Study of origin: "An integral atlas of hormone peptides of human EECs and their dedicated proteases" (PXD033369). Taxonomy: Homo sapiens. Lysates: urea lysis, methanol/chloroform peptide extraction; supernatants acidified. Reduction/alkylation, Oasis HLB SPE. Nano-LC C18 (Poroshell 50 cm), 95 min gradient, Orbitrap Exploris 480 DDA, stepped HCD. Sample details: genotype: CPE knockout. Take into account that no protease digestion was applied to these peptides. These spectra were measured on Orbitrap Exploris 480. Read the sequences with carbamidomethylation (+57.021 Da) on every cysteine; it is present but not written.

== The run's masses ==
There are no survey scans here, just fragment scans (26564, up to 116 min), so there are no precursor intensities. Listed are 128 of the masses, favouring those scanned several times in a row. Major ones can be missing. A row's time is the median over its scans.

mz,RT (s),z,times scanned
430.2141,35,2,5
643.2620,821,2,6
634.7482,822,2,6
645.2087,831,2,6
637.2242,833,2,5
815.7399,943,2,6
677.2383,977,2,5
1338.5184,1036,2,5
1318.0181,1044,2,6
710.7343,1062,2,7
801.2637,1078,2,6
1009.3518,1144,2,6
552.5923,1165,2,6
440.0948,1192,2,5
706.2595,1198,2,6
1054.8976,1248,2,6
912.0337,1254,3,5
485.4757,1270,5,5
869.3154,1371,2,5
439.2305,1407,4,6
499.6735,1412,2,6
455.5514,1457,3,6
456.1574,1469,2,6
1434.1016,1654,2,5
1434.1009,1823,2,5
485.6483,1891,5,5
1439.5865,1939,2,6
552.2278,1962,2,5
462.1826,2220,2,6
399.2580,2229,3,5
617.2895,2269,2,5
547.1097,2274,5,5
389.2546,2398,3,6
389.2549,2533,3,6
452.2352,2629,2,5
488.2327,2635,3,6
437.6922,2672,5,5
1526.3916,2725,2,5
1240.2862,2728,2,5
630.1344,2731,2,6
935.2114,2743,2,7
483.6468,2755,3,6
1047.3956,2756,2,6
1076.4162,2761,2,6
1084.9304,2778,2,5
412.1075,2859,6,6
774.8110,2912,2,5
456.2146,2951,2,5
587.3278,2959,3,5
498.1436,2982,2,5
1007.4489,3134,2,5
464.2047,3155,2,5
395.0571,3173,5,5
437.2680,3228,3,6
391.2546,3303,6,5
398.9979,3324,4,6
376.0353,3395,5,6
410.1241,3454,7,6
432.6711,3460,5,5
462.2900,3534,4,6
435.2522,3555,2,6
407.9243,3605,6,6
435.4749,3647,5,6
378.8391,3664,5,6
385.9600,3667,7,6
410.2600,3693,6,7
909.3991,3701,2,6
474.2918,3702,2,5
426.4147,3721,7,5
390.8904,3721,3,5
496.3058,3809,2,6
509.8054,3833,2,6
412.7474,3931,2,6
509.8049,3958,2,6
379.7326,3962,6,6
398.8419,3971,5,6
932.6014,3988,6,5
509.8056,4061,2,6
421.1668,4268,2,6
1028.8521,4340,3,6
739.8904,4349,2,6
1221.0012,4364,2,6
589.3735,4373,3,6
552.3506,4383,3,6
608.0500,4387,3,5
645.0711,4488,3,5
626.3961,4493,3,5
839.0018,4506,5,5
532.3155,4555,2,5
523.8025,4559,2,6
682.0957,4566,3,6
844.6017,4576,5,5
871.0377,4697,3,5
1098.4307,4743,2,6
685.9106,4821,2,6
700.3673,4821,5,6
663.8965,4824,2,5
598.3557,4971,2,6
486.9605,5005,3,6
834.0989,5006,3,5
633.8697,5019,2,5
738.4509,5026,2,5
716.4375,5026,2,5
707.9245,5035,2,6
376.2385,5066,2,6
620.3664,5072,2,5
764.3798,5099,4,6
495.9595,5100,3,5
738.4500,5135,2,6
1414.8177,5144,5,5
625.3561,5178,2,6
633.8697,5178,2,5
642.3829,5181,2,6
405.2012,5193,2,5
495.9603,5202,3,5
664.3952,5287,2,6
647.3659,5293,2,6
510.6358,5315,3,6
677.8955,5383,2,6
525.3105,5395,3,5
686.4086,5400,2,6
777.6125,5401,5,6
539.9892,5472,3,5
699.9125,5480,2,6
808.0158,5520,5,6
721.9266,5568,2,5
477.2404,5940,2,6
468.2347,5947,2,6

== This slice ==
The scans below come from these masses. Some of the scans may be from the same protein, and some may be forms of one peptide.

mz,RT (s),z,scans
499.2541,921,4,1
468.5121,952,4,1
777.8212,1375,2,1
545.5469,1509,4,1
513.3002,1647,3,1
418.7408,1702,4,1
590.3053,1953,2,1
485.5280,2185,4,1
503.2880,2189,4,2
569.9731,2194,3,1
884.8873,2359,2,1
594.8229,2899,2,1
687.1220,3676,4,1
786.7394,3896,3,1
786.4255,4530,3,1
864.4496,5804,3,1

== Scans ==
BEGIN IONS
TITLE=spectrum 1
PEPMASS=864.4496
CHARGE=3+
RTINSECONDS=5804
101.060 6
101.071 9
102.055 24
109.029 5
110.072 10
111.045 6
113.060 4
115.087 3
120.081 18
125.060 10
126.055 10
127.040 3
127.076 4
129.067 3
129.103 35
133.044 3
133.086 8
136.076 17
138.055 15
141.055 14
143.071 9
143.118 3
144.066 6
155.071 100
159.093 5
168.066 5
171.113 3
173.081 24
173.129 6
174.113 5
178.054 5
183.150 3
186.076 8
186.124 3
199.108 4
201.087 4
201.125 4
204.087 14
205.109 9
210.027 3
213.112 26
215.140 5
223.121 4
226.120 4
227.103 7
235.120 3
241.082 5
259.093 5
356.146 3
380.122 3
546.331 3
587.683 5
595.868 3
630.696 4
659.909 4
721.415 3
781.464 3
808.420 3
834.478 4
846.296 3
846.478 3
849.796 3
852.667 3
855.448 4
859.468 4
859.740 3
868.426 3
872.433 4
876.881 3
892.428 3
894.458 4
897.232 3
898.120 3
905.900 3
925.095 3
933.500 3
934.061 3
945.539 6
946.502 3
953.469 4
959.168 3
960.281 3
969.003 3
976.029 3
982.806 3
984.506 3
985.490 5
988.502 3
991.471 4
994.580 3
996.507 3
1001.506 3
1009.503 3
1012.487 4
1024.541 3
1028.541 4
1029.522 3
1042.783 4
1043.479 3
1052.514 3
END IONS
Call: EELLANSLTVRLENMWQERFL
Probability correct: 55%
Close rivals: none of these (45%)
From: Cadherin EGF LAG seven-pass G-type receptor 3 (CELSR3, Q9NYQ7), if the peptide is right
Peaks accounted for: Imm-Q 101.071; a1 102.055; Imm-F 120.081; Imm-W 159.093; b2-18 241.082; b2 259.093; y7-18 991.471; y7 1009.503

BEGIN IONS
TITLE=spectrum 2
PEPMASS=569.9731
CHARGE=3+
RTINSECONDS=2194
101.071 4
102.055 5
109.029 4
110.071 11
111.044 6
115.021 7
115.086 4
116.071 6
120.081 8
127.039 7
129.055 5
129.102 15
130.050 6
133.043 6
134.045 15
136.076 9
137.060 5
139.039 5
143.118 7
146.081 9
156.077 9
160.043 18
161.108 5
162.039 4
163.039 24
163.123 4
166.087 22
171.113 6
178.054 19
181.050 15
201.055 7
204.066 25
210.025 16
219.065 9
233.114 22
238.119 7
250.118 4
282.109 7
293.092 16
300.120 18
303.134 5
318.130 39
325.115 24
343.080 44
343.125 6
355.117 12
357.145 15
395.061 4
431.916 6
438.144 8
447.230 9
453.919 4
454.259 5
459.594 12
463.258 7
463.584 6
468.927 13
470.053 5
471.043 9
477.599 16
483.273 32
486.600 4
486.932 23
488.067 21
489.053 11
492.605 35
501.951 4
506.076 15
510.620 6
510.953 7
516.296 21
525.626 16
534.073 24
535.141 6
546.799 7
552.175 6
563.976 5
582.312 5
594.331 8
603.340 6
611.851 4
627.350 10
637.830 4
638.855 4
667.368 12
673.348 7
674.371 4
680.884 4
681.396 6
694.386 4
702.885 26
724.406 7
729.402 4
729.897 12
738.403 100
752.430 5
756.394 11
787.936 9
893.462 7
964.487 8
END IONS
Call: DRLLEEHAKLQAAVD
Probability correct: 99%
From: B-cell receptor-associated protein 31 (BCAP31, P51572)
Peaks accounted for: Imm-Q 101.071; Imm-E 102.055; Imm-H 110.071; y1 134.045; y2 233.114; b7^2 447.230; b9^2 546.799; parent-18^3 563.976; b10-18^2 594.331; b10^2 603.340; b5 627.350; b11^2 667.368; b12^2 702.885; b13-18^2 729.402; b13-17^2 729.897; b13^2 738.403; b6 756.394; b14^2 787.936; b7 893.462; b8 964.487

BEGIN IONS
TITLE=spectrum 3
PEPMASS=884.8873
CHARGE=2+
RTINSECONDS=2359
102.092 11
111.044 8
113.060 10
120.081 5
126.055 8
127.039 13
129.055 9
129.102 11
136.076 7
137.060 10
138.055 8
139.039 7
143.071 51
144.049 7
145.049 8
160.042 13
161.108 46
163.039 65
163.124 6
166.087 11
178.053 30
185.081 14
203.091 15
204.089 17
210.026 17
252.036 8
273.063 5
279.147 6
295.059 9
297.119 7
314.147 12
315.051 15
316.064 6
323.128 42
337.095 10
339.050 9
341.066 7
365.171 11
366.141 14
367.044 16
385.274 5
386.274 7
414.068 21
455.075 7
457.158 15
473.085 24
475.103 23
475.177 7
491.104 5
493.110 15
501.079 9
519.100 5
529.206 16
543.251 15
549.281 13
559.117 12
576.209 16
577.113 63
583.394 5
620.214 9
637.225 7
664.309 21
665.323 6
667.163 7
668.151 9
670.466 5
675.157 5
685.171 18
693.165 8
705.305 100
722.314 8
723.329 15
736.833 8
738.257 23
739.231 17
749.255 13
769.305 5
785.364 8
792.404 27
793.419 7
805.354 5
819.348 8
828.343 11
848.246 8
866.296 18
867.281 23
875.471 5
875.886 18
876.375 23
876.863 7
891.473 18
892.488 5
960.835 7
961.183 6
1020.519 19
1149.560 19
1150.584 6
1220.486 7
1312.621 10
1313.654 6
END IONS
Call: (-17.03)-QANCYEEVKDRCTL
Probability correct: 99%
From: Cofilin-1 (CFL1, P23528)
Peaks accounted for: Imm-Y 136.076; b3 297.119; y4 549.281; b5 620.214; y5 664.309; y11^2 736.833; b6 749.255; y6 792.404; b13^2 819.348; parent-18^2 875.886; parent-17^2 876.375; y7 891.473; y8 1020.519; y9 1149.560; b10 1220.486; y10 1312.621

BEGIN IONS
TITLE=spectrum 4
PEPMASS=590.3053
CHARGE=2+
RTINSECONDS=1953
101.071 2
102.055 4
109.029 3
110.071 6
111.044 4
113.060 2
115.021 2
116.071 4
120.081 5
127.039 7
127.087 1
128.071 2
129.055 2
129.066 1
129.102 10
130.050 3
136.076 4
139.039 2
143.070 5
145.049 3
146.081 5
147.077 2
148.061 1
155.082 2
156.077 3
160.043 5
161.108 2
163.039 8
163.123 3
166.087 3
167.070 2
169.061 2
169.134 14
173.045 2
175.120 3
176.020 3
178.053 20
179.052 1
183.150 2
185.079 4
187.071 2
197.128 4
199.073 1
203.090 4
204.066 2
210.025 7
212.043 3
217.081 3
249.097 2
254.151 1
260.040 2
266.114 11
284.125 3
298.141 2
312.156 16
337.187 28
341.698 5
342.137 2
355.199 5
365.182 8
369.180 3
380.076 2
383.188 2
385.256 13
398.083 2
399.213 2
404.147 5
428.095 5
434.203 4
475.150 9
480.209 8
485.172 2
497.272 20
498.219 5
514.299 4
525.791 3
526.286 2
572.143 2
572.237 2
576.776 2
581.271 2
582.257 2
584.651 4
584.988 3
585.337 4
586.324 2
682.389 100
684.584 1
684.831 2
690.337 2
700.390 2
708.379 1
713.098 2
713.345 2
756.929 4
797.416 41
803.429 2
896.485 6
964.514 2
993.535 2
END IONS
Call: EGPVDPAEPIR
Probability correct: 99%
From: Promotilin (MLN, P12872)
Peaks accounted for: a1 102.055; internal-GP-28 127.087; internal-GP 155.082; b2-18 169.061; internal-PV-28 169.134; y1 175.120; b2 187.071; internal-PV 197.128; internal-GPV 254.151; b3-18 266.114; b3 284.125; internal-PAE 298.141; internal-PVD 312.156; y6^2 341.698; b4-18 365.182; internal-GPVD 369.180; y3 385.256; y7^2 399.213; b5-18 480.209; y9^2 497.272; b5 498.219; y4 514.299; y5 585.337; y6 682.389; y7 797.416; y8 896.485; y9 993.535

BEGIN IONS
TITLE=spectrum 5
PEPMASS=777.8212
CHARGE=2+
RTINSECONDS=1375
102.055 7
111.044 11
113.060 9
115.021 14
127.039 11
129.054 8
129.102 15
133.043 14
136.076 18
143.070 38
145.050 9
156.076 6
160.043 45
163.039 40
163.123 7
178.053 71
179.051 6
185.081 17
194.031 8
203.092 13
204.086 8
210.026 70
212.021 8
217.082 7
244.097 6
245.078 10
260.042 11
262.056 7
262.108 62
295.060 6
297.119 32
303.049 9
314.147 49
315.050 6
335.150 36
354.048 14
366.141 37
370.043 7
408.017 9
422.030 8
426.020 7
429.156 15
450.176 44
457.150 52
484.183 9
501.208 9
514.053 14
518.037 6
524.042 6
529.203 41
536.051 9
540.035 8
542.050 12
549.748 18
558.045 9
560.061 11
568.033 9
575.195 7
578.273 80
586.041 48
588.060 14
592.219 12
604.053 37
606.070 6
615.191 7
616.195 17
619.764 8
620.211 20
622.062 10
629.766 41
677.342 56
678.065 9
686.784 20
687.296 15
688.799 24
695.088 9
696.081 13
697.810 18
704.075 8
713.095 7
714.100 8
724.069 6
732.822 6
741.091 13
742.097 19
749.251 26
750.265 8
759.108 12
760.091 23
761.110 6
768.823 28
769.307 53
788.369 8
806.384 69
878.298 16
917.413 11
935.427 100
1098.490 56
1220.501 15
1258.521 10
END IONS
Compared with scan 3, the neutral mass is about 214.13 Da lighter. The peaks in common include that scan's b3, b5, b6 and b10. Moved by the same mass: scan 3's y4 to 335.150 (y2 here), y5 to 450.176 (y3 here), y6 to 578.273 (y4 here), y7 to 677.342 (y5 here), y8 to 806.384 (y6 here).
Call: (-17.03)-QANCYEEVKDRC
Probability correct: 99%
From: Cofilin-1 (CFL1, P23528)
Peaks accounted for: Imm-E 102.055; Imm-C(cam) 133.043; Imm-Y 136.076; y1 179.051; b3 297.119; y2 335.150; a4 429.156; y3 450.176; b4 457.150; y8^2 549.748; y4 578.273; a5 592.219; b5 620.211; y9^2 629.766; y5 677.342; y10^2 686.784; b11^2 688.799; b6 749.251; parent-17^2 769.307; y6-18 788.369; y6 806.384; b7 878.298; y7-18 917.413; y7 935.427; y8 1098.490; b10 1220.501; y9 1258.521

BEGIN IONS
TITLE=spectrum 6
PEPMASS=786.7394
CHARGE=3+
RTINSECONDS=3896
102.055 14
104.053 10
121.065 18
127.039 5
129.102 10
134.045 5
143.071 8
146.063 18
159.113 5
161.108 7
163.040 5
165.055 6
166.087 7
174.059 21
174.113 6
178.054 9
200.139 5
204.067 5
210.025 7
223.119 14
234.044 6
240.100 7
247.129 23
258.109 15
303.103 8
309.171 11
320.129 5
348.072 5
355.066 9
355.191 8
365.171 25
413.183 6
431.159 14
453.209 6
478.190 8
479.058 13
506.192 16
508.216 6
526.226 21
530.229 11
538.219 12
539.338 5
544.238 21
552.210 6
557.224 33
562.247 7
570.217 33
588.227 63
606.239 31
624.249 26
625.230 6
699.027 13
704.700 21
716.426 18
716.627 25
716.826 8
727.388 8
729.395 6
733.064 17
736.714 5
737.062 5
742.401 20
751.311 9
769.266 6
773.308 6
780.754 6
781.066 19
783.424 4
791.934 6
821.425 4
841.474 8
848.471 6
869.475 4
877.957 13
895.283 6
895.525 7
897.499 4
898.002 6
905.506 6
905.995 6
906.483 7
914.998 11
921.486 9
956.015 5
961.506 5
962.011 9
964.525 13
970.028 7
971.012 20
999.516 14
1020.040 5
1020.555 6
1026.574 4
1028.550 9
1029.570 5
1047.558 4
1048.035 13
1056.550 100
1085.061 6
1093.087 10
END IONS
Call: (+42.01)-MEQVNELKEKGNKALSVGNID
Probability correct: 99%
From: Stress-induced-phosphoprotein 1 (STIP1, P31948)
Peaks accounted for: Imm-E 102.055; Imm-M 104.053; y1 134.045; a1 146.063; b1 174.059; y2 247.129; b2 303.103; b3 431.159; b4 530.229; b6 773.308; parent-17^3 781.066; b14^2 821.425; b15^2 877.957; y17-18^2 905.995; y17-17^2 906.483; y17^2 914.998; b16^2 921.486; y18-17^2 956.015; b17-18^2 962.011; y18^2 964.525; b17^2 971.012; b18^2 999.516; y19-17^2 1020.040; y19^2 1028.550; b19-17^2 1048.035; b19^2 1056.550; y20^2 1093.087

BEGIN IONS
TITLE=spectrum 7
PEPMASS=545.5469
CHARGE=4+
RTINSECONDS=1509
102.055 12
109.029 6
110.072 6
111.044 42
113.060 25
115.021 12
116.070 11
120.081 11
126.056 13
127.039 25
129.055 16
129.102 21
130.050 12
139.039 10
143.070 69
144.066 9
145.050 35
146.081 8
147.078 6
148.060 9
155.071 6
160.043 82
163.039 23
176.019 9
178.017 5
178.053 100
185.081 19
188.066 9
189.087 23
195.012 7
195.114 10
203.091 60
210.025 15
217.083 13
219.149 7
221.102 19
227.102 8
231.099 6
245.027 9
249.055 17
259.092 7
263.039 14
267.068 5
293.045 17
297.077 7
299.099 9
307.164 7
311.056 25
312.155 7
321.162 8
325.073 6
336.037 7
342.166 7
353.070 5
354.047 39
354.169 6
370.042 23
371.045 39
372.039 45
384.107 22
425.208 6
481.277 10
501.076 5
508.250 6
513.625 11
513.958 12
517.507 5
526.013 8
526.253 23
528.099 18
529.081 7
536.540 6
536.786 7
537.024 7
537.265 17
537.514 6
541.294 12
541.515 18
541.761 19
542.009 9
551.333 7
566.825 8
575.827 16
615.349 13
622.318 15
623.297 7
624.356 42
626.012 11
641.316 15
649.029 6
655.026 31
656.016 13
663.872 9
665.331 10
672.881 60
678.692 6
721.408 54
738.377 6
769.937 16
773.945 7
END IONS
Call: EEIATPPPPPPPKKETKPEP
Probability correct: 90%
From: Stress-induced-phosphoprotein 1 (STIP1, P31948)
Peaks accounted for: a1 102.055; y1 116.070; y2-18 227.102; a2 231.099; b2 259.092; y3 342.166; b3-18 354.169; b4-18 425.208; y13^3 481.277; y14^3 513.625; y14^3 iso1 513.958; b5-18 526.253; parent-17^4 541.294; y10-18^2 566.825; y10^2 575.827; y11-18^2 615.349; b6-18 623.297; y11^2 624.356; b6 641.316; y12-18^2 663.872; y12^2 672.881; y13^2 721.408; b7 738.377; y14^2 769.937

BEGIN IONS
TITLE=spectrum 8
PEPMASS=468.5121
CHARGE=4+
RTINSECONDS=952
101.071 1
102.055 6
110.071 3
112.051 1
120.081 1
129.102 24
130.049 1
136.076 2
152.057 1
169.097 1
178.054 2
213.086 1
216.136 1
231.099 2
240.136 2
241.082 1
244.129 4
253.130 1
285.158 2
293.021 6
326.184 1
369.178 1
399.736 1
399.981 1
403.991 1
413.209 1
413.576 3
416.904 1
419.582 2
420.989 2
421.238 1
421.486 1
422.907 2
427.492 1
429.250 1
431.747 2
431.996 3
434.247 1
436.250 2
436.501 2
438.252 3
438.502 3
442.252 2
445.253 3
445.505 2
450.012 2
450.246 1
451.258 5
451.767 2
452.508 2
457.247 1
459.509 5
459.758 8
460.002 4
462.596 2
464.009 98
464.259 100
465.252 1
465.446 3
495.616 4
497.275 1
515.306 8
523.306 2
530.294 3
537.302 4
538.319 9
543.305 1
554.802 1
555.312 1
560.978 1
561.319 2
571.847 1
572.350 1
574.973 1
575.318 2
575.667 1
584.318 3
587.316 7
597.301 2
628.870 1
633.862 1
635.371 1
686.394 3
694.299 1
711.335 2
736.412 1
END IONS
Call: EEKVENLKSKVGGTKPAG
Probability correct: 99%
From: Tumor protein D52 (TPD52, P55327)
Peaks accounted for: a1 102.055; internal-PA 169.097; internal-KS 216.136; a2 231.099; b2-18 241.082; y3 244.129; y7-18^2 285.158; b3-18 369.178; y16^4 403.991; y13^3 419.582; y17^4 436.250; y17^4 iso1 436.501; y10-18^2 442.252; y10^2 451.258; y14^3 462.596; parent-18^4 464.009; parent-17^4 464.259; y15^3 495.616; y11^2 515.306; y6 530.294; y16^3 538.319; b15^3 543.305; y12^2 571.847; y12^2 iso1 572.350; b10-18^2 584.318; y7 587.316; y13^2 628.870; b11-18^2 633.862; b6-18 711.335

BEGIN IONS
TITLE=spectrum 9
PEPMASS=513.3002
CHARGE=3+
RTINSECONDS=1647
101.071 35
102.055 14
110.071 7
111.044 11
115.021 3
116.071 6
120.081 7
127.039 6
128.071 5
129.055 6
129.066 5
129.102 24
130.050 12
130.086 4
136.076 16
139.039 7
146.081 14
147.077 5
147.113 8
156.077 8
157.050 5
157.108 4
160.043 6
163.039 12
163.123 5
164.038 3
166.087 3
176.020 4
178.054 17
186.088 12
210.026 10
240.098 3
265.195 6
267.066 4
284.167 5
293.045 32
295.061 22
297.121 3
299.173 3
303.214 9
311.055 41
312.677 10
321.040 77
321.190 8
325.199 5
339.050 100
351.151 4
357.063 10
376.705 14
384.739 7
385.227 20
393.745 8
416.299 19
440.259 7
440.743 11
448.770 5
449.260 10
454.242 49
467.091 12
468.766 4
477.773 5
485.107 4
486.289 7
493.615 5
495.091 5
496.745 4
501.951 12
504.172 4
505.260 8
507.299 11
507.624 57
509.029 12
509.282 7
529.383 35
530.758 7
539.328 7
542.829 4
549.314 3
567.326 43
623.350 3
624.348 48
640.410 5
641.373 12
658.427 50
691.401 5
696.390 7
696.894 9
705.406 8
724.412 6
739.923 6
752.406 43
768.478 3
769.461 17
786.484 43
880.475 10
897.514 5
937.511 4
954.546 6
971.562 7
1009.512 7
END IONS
Call: RPAELGQQELLRK
Probability correct: 99%
From: Heparan sulfate glucosamine 3-O-sulfotransferase 1 (HS3ST1, O14792)
Peaks accounted for: Imm-Q 101.071; Imm-E 102.055; y1-18 129.102; y1-17 130.086; y1 147.113; internal-GQ 186.088; y4^2 265.195; b5^2 284.167; internal-LGQ 299.173; y2 303.214; b6^2 312.677; b3 325.199; b7^2 376.705; y6-18^2 384.739; y6^2 393.745; y3 416.299; y7-18^2 448.770; y7-17^2 449.260; b4 454.242; y8-17^2 477.773; y8^2 486.289; b9-17^2 496.745; b9^2 505.260; parent-18^3 507.299; parent-17^3 507.624; y4 529.383; a5 539.328; y9^2 542.829; b5-18 549.314; b5 567.326; b6 624.348; y5-18 640.410; y5 658.427; y12^2 691.401; b12^2 696.390; b12^2 iso1 696.894; a7 724.412; b7 752.406; y6-18 768.478; y6-17 769.461; y6 786.484; y7-17 897.514; y8-17 954.546; y8 971.562; b9 1009.512

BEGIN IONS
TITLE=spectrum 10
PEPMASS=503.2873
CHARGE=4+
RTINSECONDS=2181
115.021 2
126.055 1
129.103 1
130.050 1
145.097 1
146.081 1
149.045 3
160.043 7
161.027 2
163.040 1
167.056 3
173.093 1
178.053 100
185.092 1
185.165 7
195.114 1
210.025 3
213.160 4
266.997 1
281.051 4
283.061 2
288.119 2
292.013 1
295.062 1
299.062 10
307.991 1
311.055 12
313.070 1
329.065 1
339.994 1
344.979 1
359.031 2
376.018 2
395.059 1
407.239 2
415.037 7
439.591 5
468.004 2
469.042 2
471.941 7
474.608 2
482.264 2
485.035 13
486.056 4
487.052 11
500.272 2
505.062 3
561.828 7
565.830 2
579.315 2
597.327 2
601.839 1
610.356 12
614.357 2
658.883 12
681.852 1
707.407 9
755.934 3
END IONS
Call: VLTADPPPPPLPAERGRRA
Probability correct: 90%
From: Beta-1,3-N-acetylglucosaminyltransferase lunatic fringe (LFNG, Q8NES3)
Peaks accounted for: a2 185.165; b2 213.160; internal-TAD 288.119; y11^3 407.239; y12^3 439.591; y13^3 471.941; b5-18 482.264; b5 500.272; y10^2 561.828; b6-18 579.315; b6 597.327; y11-17^2 601.839; y11^2 610.356; y12^2 658.883; y13^2 707.407; y14^2 755.934

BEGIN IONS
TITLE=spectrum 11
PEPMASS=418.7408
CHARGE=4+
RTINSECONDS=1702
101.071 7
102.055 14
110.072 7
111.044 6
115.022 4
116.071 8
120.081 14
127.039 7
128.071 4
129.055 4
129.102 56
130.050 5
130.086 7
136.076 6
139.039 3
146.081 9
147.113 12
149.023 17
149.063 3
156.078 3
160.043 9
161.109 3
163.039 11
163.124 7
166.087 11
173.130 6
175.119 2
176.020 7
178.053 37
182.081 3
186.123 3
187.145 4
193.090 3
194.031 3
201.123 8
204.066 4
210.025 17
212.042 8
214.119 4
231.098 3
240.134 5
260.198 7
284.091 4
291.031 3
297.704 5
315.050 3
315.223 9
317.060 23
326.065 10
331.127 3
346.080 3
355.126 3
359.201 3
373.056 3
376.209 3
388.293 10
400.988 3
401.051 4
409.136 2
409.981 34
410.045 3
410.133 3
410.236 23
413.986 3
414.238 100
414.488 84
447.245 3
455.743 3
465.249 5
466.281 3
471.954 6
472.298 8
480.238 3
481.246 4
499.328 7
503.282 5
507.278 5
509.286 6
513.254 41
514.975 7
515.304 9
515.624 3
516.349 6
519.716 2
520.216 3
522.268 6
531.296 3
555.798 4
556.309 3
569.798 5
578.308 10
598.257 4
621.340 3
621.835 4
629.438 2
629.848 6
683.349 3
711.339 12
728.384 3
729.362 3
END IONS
Call: EENRSLKADLQKLK
Probability correct: 99%
From: B-cell receptor-associated protein 31 (BCAP31, P51572)
Peaks accounted for: Imm-Q 101.071; a1 102.055; y1-18 129.102; y1-17 130.086; y1 147.113; internal-SL-28 173.130; internal-SL 201.123; a2 231.098; y2 260.198; y5^2 315.223; b3-18 355.126; y3 388.293; parent-18^4 414.238; parent-17^4 414.488; b8-18^2 455.743; y12^3 471.954; y8^2 472.298; y4-17 499.328; b13^3 509.286; b9-18^2 513.254; y13^3 514.975; y4 516.349; b9^2 522.268; b10-18^2 569.798; b5-18 598.257; y5 629.438; b6-18 711.339; b6 729.362

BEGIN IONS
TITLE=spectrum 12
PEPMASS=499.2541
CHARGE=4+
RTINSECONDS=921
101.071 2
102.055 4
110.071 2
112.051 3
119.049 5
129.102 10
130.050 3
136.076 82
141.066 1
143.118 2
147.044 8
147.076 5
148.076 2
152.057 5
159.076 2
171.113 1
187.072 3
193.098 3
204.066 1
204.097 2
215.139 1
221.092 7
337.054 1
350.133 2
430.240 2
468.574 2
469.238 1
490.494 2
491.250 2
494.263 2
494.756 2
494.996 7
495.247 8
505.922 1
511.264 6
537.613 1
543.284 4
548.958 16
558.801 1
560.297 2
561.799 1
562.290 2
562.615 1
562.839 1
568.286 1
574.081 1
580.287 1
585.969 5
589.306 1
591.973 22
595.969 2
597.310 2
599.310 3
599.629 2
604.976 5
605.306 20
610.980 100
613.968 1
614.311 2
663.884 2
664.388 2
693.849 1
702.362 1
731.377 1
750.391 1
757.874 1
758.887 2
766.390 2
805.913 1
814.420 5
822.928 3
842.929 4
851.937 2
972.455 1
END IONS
Call: YGELQRMQEKERNKGQ
Probability correct: 99%
From: Promotilin (MLN, P12872)
Peaks accounted for: Imm-Q 101.071; Imm-E 102.055; y1-17 130.050; Imm-Y 136.076; y1 147.076; y2-17 187.072; a2 193.098; y2 204.097; b2 221.092; b3 350.133; y7^2 430.240; y11^3 468.574; y8^2 494.756; parent-17^4 494.996; parent-17^4 iso1 495.247; y12^3 511.264; internal-EKER 543.284; y13^3 548.958; y14^3 591.973; y15^3 610.980; y11-17^2 693.849; y11^2 702.362; y6 731.377; y12-17^2 757.874; y12^2 766.390; y13-17^2 814.420; y13^2 822.928

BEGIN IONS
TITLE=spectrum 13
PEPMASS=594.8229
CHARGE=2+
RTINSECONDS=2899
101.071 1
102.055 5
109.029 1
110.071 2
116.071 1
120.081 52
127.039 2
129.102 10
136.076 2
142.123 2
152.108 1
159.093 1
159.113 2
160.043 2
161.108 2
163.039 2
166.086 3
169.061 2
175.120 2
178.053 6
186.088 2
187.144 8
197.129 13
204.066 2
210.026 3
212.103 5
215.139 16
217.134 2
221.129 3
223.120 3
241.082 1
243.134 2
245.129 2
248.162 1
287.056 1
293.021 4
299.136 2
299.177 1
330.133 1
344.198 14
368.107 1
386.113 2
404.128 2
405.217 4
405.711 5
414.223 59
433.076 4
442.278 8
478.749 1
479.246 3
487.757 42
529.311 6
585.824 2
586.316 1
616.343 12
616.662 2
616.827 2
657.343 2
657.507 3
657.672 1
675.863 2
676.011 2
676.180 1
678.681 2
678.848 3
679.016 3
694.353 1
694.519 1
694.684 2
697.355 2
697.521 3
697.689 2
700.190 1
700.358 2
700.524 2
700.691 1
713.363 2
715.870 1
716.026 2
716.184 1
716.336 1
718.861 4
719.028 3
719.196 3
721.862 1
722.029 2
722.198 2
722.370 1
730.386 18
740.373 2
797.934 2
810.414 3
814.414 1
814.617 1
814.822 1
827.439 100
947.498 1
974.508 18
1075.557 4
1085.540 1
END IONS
Call: LTFPNSSPGLR
Probability correct: 99%
From: Cadherin-1 (CDH1, P12830)
Peaks accounted for: Imm-F 120.081; y1 175.120; a2 187.144; b2-18 197.129; internal-PN 212.103; b2 215.139; internal-FP-28 217.134; internal-FP 245.129; internal-PNS 299.136; b3-18 344.198; y8-18^2 405.217; y8-17^2 405.711; y8^2 414.223; y4 442.278; y9-18^2 478.749; y9-17^2 479.246; y9^2 487.757; y5 529.311; parent-18^2 585.824; parent-17^2 586.316; y6 616.343; y7-17 713.363; y7 730.386; y8-17 810.414; y8 827.439; y9 974.508; y10 1075.557

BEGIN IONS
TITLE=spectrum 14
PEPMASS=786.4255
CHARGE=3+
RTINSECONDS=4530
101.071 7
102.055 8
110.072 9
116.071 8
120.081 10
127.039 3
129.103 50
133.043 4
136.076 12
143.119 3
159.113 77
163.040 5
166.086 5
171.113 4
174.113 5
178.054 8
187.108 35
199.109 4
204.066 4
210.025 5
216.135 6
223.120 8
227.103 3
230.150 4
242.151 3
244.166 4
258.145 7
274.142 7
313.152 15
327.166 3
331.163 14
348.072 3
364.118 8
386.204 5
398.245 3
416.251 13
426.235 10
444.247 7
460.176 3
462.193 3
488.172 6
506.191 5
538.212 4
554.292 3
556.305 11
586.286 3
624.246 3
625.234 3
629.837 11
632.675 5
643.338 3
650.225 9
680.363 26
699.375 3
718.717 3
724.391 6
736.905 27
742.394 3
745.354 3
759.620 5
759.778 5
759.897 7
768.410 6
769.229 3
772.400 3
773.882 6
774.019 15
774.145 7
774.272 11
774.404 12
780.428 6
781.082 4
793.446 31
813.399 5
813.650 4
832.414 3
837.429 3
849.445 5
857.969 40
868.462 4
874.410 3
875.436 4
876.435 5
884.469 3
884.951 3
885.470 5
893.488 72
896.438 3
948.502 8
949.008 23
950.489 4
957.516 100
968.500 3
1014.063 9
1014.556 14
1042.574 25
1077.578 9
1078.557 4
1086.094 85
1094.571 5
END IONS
Call: SVSGIQAELLTFPNSSPGLRRQ
Probability correct: 99%
From: Cadherin-1 (CDH1, P12830)
Peaks accounted for: Imm-Q 101.071; Imm-E 102.055; Imm-F 120.081; internal-GI-28 143.119; a2 159.113; internal-GI 171.113; b2 187.108; internal-IQ 242.151; internal-SGI 258.145; b3 274.142; b4-18 313.152; b4 331.163; internal-SGIQ 386.204; a5 416.251; b5-18 426.235; b5 444.247; b6-18 554.292; y10^2 556.305; y11^2 629.837; b7 643.338; y12^2 680.363; y20^3 724.391; y13^2 736.905; parent-18^3 780.428; y14^2 793.446; y15^2 857.969; b9 885.470; y16^2 893.488; y17-18^2 948.502; y17-17^2 949.008; y17^2 957.516; y18^2 1014.063; y9 1014.556; y19^2 1042.574; y20-17^2 1077.578; y20^2 1086.094; y10-17 1094.571

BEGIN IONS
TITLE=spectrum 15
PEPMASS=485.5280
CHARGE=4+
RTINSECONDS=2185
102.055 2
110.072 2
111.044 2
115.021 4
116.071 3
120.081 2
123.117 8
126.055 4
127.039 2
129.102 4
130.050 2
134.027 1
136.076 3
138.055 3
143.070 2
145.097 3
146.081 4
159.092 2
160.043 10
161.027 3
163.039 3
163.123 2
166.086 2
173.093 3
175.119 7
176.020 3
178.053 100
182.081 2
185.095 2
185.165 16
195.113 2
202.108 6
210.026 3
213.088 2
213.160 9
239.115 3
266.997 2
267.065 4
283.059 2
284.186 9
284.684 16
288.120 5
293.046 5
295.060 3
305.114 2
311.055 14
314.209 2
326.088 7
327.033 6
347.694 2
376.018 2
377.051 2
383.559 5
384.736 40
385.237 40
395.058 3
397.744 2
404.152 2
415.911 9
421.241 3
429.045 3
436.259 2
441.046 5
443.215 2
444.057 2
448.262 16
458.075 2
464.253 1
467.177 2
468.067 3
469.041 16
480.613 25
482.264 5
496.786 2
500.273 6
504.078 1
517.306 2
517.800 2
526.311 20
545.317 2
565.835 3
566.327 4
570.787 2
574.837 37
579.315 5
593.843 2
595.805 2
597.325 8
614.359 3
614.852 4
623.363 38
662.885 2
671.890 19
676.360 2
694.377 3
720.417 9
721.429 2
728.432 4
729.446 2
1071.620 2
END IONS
Against scan 10, this peptide measures about 71.04 Da lighter. Shared peaks include that scan's b2, b5 and b6. Moved by the same mass, divided by the ion's charge: that scan's y10^2 to 526.311 (y9^2 here), y11^2 to 574.837 (y10^2 here), y11^3 to 383.559 (y10^3 here), y12^2 to 623.363 (y11^2 here), y12^3 to 415.911 (y11^3 here).
Call: VLTADPPPPPLPAERGRR
Probability correct: 99%
From: Beta-1,3-N-acetylglucosaminyltransferase lunatic fringe (LFNG, Q8NES3)
Peaks accounted for: Imm-E 102.055; internal-TA-28 145.097; internal-TA 173.093; y1 175.119; a2 185.165; internal-PP 195.113; internal-DP 213.088; b2 213.160; internal-TAD 288.120; b3 314.209; y10^3 383.559; y11^3 415.911; y7^2 421.241; y12^3 448.262; y13^3 480.613; b5-18 482.264; b5 500.273; y9-18^2 517.306; y9-17^2 517.800; y9^2 526.311; y10-18^2 565.835; y10-17^2 566.327; y10^2 574.837; b6-18 579.315; b6 597.325; y11-18^2 614.359; y11-17^2 614.852; y11^2 623.363; y12-18^2 662.885; y12^2 671.890; b7-18 676.360; b7 694.377; y13^2 720.417

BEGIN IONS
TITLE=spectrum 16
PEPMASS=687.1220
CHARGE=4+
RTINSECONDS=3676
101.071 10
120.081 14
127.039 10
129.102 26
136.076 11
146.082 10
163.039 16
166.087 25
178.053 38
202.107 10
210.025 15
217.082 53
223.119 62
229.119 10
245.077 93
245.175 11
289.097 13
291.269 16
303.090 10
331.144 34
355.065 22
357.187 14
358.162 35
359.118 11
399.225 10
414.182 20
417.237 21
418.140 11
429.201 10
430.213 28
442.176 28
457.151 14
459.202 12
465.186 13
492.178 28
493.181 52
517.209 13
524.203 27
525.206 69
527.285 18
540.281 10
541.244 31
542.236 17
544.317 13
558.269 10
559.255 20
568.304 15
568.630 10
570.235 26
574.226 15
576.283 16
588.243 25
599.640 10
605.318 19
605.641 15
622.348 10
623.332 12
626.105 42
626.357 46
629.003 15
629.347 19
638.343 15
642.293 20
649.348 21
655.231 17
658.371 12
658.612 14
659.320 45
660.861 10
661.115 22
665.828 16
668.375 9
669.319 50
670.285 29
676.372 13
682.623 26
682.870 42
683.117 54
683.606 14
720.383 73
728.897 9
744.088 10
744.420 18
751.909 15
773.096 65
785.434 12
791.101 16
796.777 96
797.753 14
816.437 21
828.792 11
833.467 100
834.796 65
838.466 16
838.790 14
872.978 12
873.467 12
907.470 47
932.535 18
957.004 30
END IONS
Call: DELASTKQKLEKAENQVLAMRKQS
Probability correct: 90%
From: B-cell receptor-associated protein 31 (BCAP31, P51572)
Peaks accounted for: Imm-Q 101.071; a2 217.082; b2 245.077; b3 358.162; y7^2 417.237; b4 429.201; b16^3 605.318; y22^4 626.105; y22^4 iso1 626.357; b17^3 638.343; y5 649.348; parent-18^4 682.623; parent-17^4 682.870; parent-17^4 iso1 683.117; y6 720.383; y19^3 744.088; y19^3 iso1 744.420; y13^2 751.909; y20^3 773.096; y21^3 796.777; y14^2 816.437; y7 833.467; y15^2 872.978; b16^2 907.470; y8 932.535; b17^2 957.004

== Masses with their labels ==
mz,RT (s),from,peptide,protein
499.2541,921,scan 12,YGELQRMQEKERNKGQ,MLN
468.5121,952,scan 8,EEKVENLKSKVGGTKPAG,TPD52
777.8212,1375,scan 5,(-17.03)-QANCYEEVKDRC,CFL1
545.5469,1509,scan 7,EEIATPPPPPPPKKETKPEP,STIP1
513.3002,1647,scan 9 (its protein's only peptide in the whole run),RPAELGQQELLRK,HS3ST1 (rests on one peptide)
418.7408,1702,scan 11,EENRSLKADLQKLK,BCAP31
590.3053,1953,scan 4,EGPVDPAEPIR,MLN
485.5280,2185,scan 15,VLTADPPPPPLPAERGRR,LFNG
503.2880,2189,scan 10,VLTADPPPPPLPAERGRRA,LFNG
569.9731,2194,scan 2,DRLLEEHAKLQAAVD,BCAP31
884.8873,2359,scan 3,(-17.03)-QANCYEEVKDRCTL,CFL1
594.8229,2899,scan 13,LTFPNSSPGLR,CDH1
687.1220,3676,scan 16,DELASTKQKLEKAENQVLAMRKQS,BCAP31
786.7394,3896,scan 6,(+42.01)-MEQVNELKEKGNKALSVGNID,STIP1
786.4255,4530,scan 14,SVSGIQAELLTFPNSSPGLRRQ,CDH1
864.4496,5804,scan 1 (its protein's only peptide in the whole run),EELLANSLTVRLENMWQERFL (uncertain),"CELSR3, if the peptide is right (rests on one peptide)"

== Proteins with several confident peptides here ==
- Scans 2, 11 and 16: 3 peptides of B-cell receptor-associated protein 31 (BCAP31, P51572). These scans cover residues 179-216 and 224-238 of its 246 residues.
- Scans 3 and 5: 2 peptides of Cofilin-1 (CFL1, P23528). These scans cover residues 136-149 of its 166 residues.
- Scans 4 and 12: 2 peptides of Promotilin (MLN, P12872). These scans cover residues 32-47 and 60-70 of its 115 residues.
- Scans 6 and 7: 2 peptides of Stress-induced-phosphoprotein 1 (STIP1, P31948). These scans cover residues 1-21 and 194-213 of its 543 residues.
- Scans 10 and 15: 2 peptides of Beta-1,3-N-acetylglucosaminyltransferase lunatic fringe (LFNG, Q8NES3). These scans cover residues 23-41 of its 379 residues.
- Scans 13 and 14: 2 peptides of Cadherin-1 (CDH1, P12830). These scans cover residues 131-152 of its 882 residues.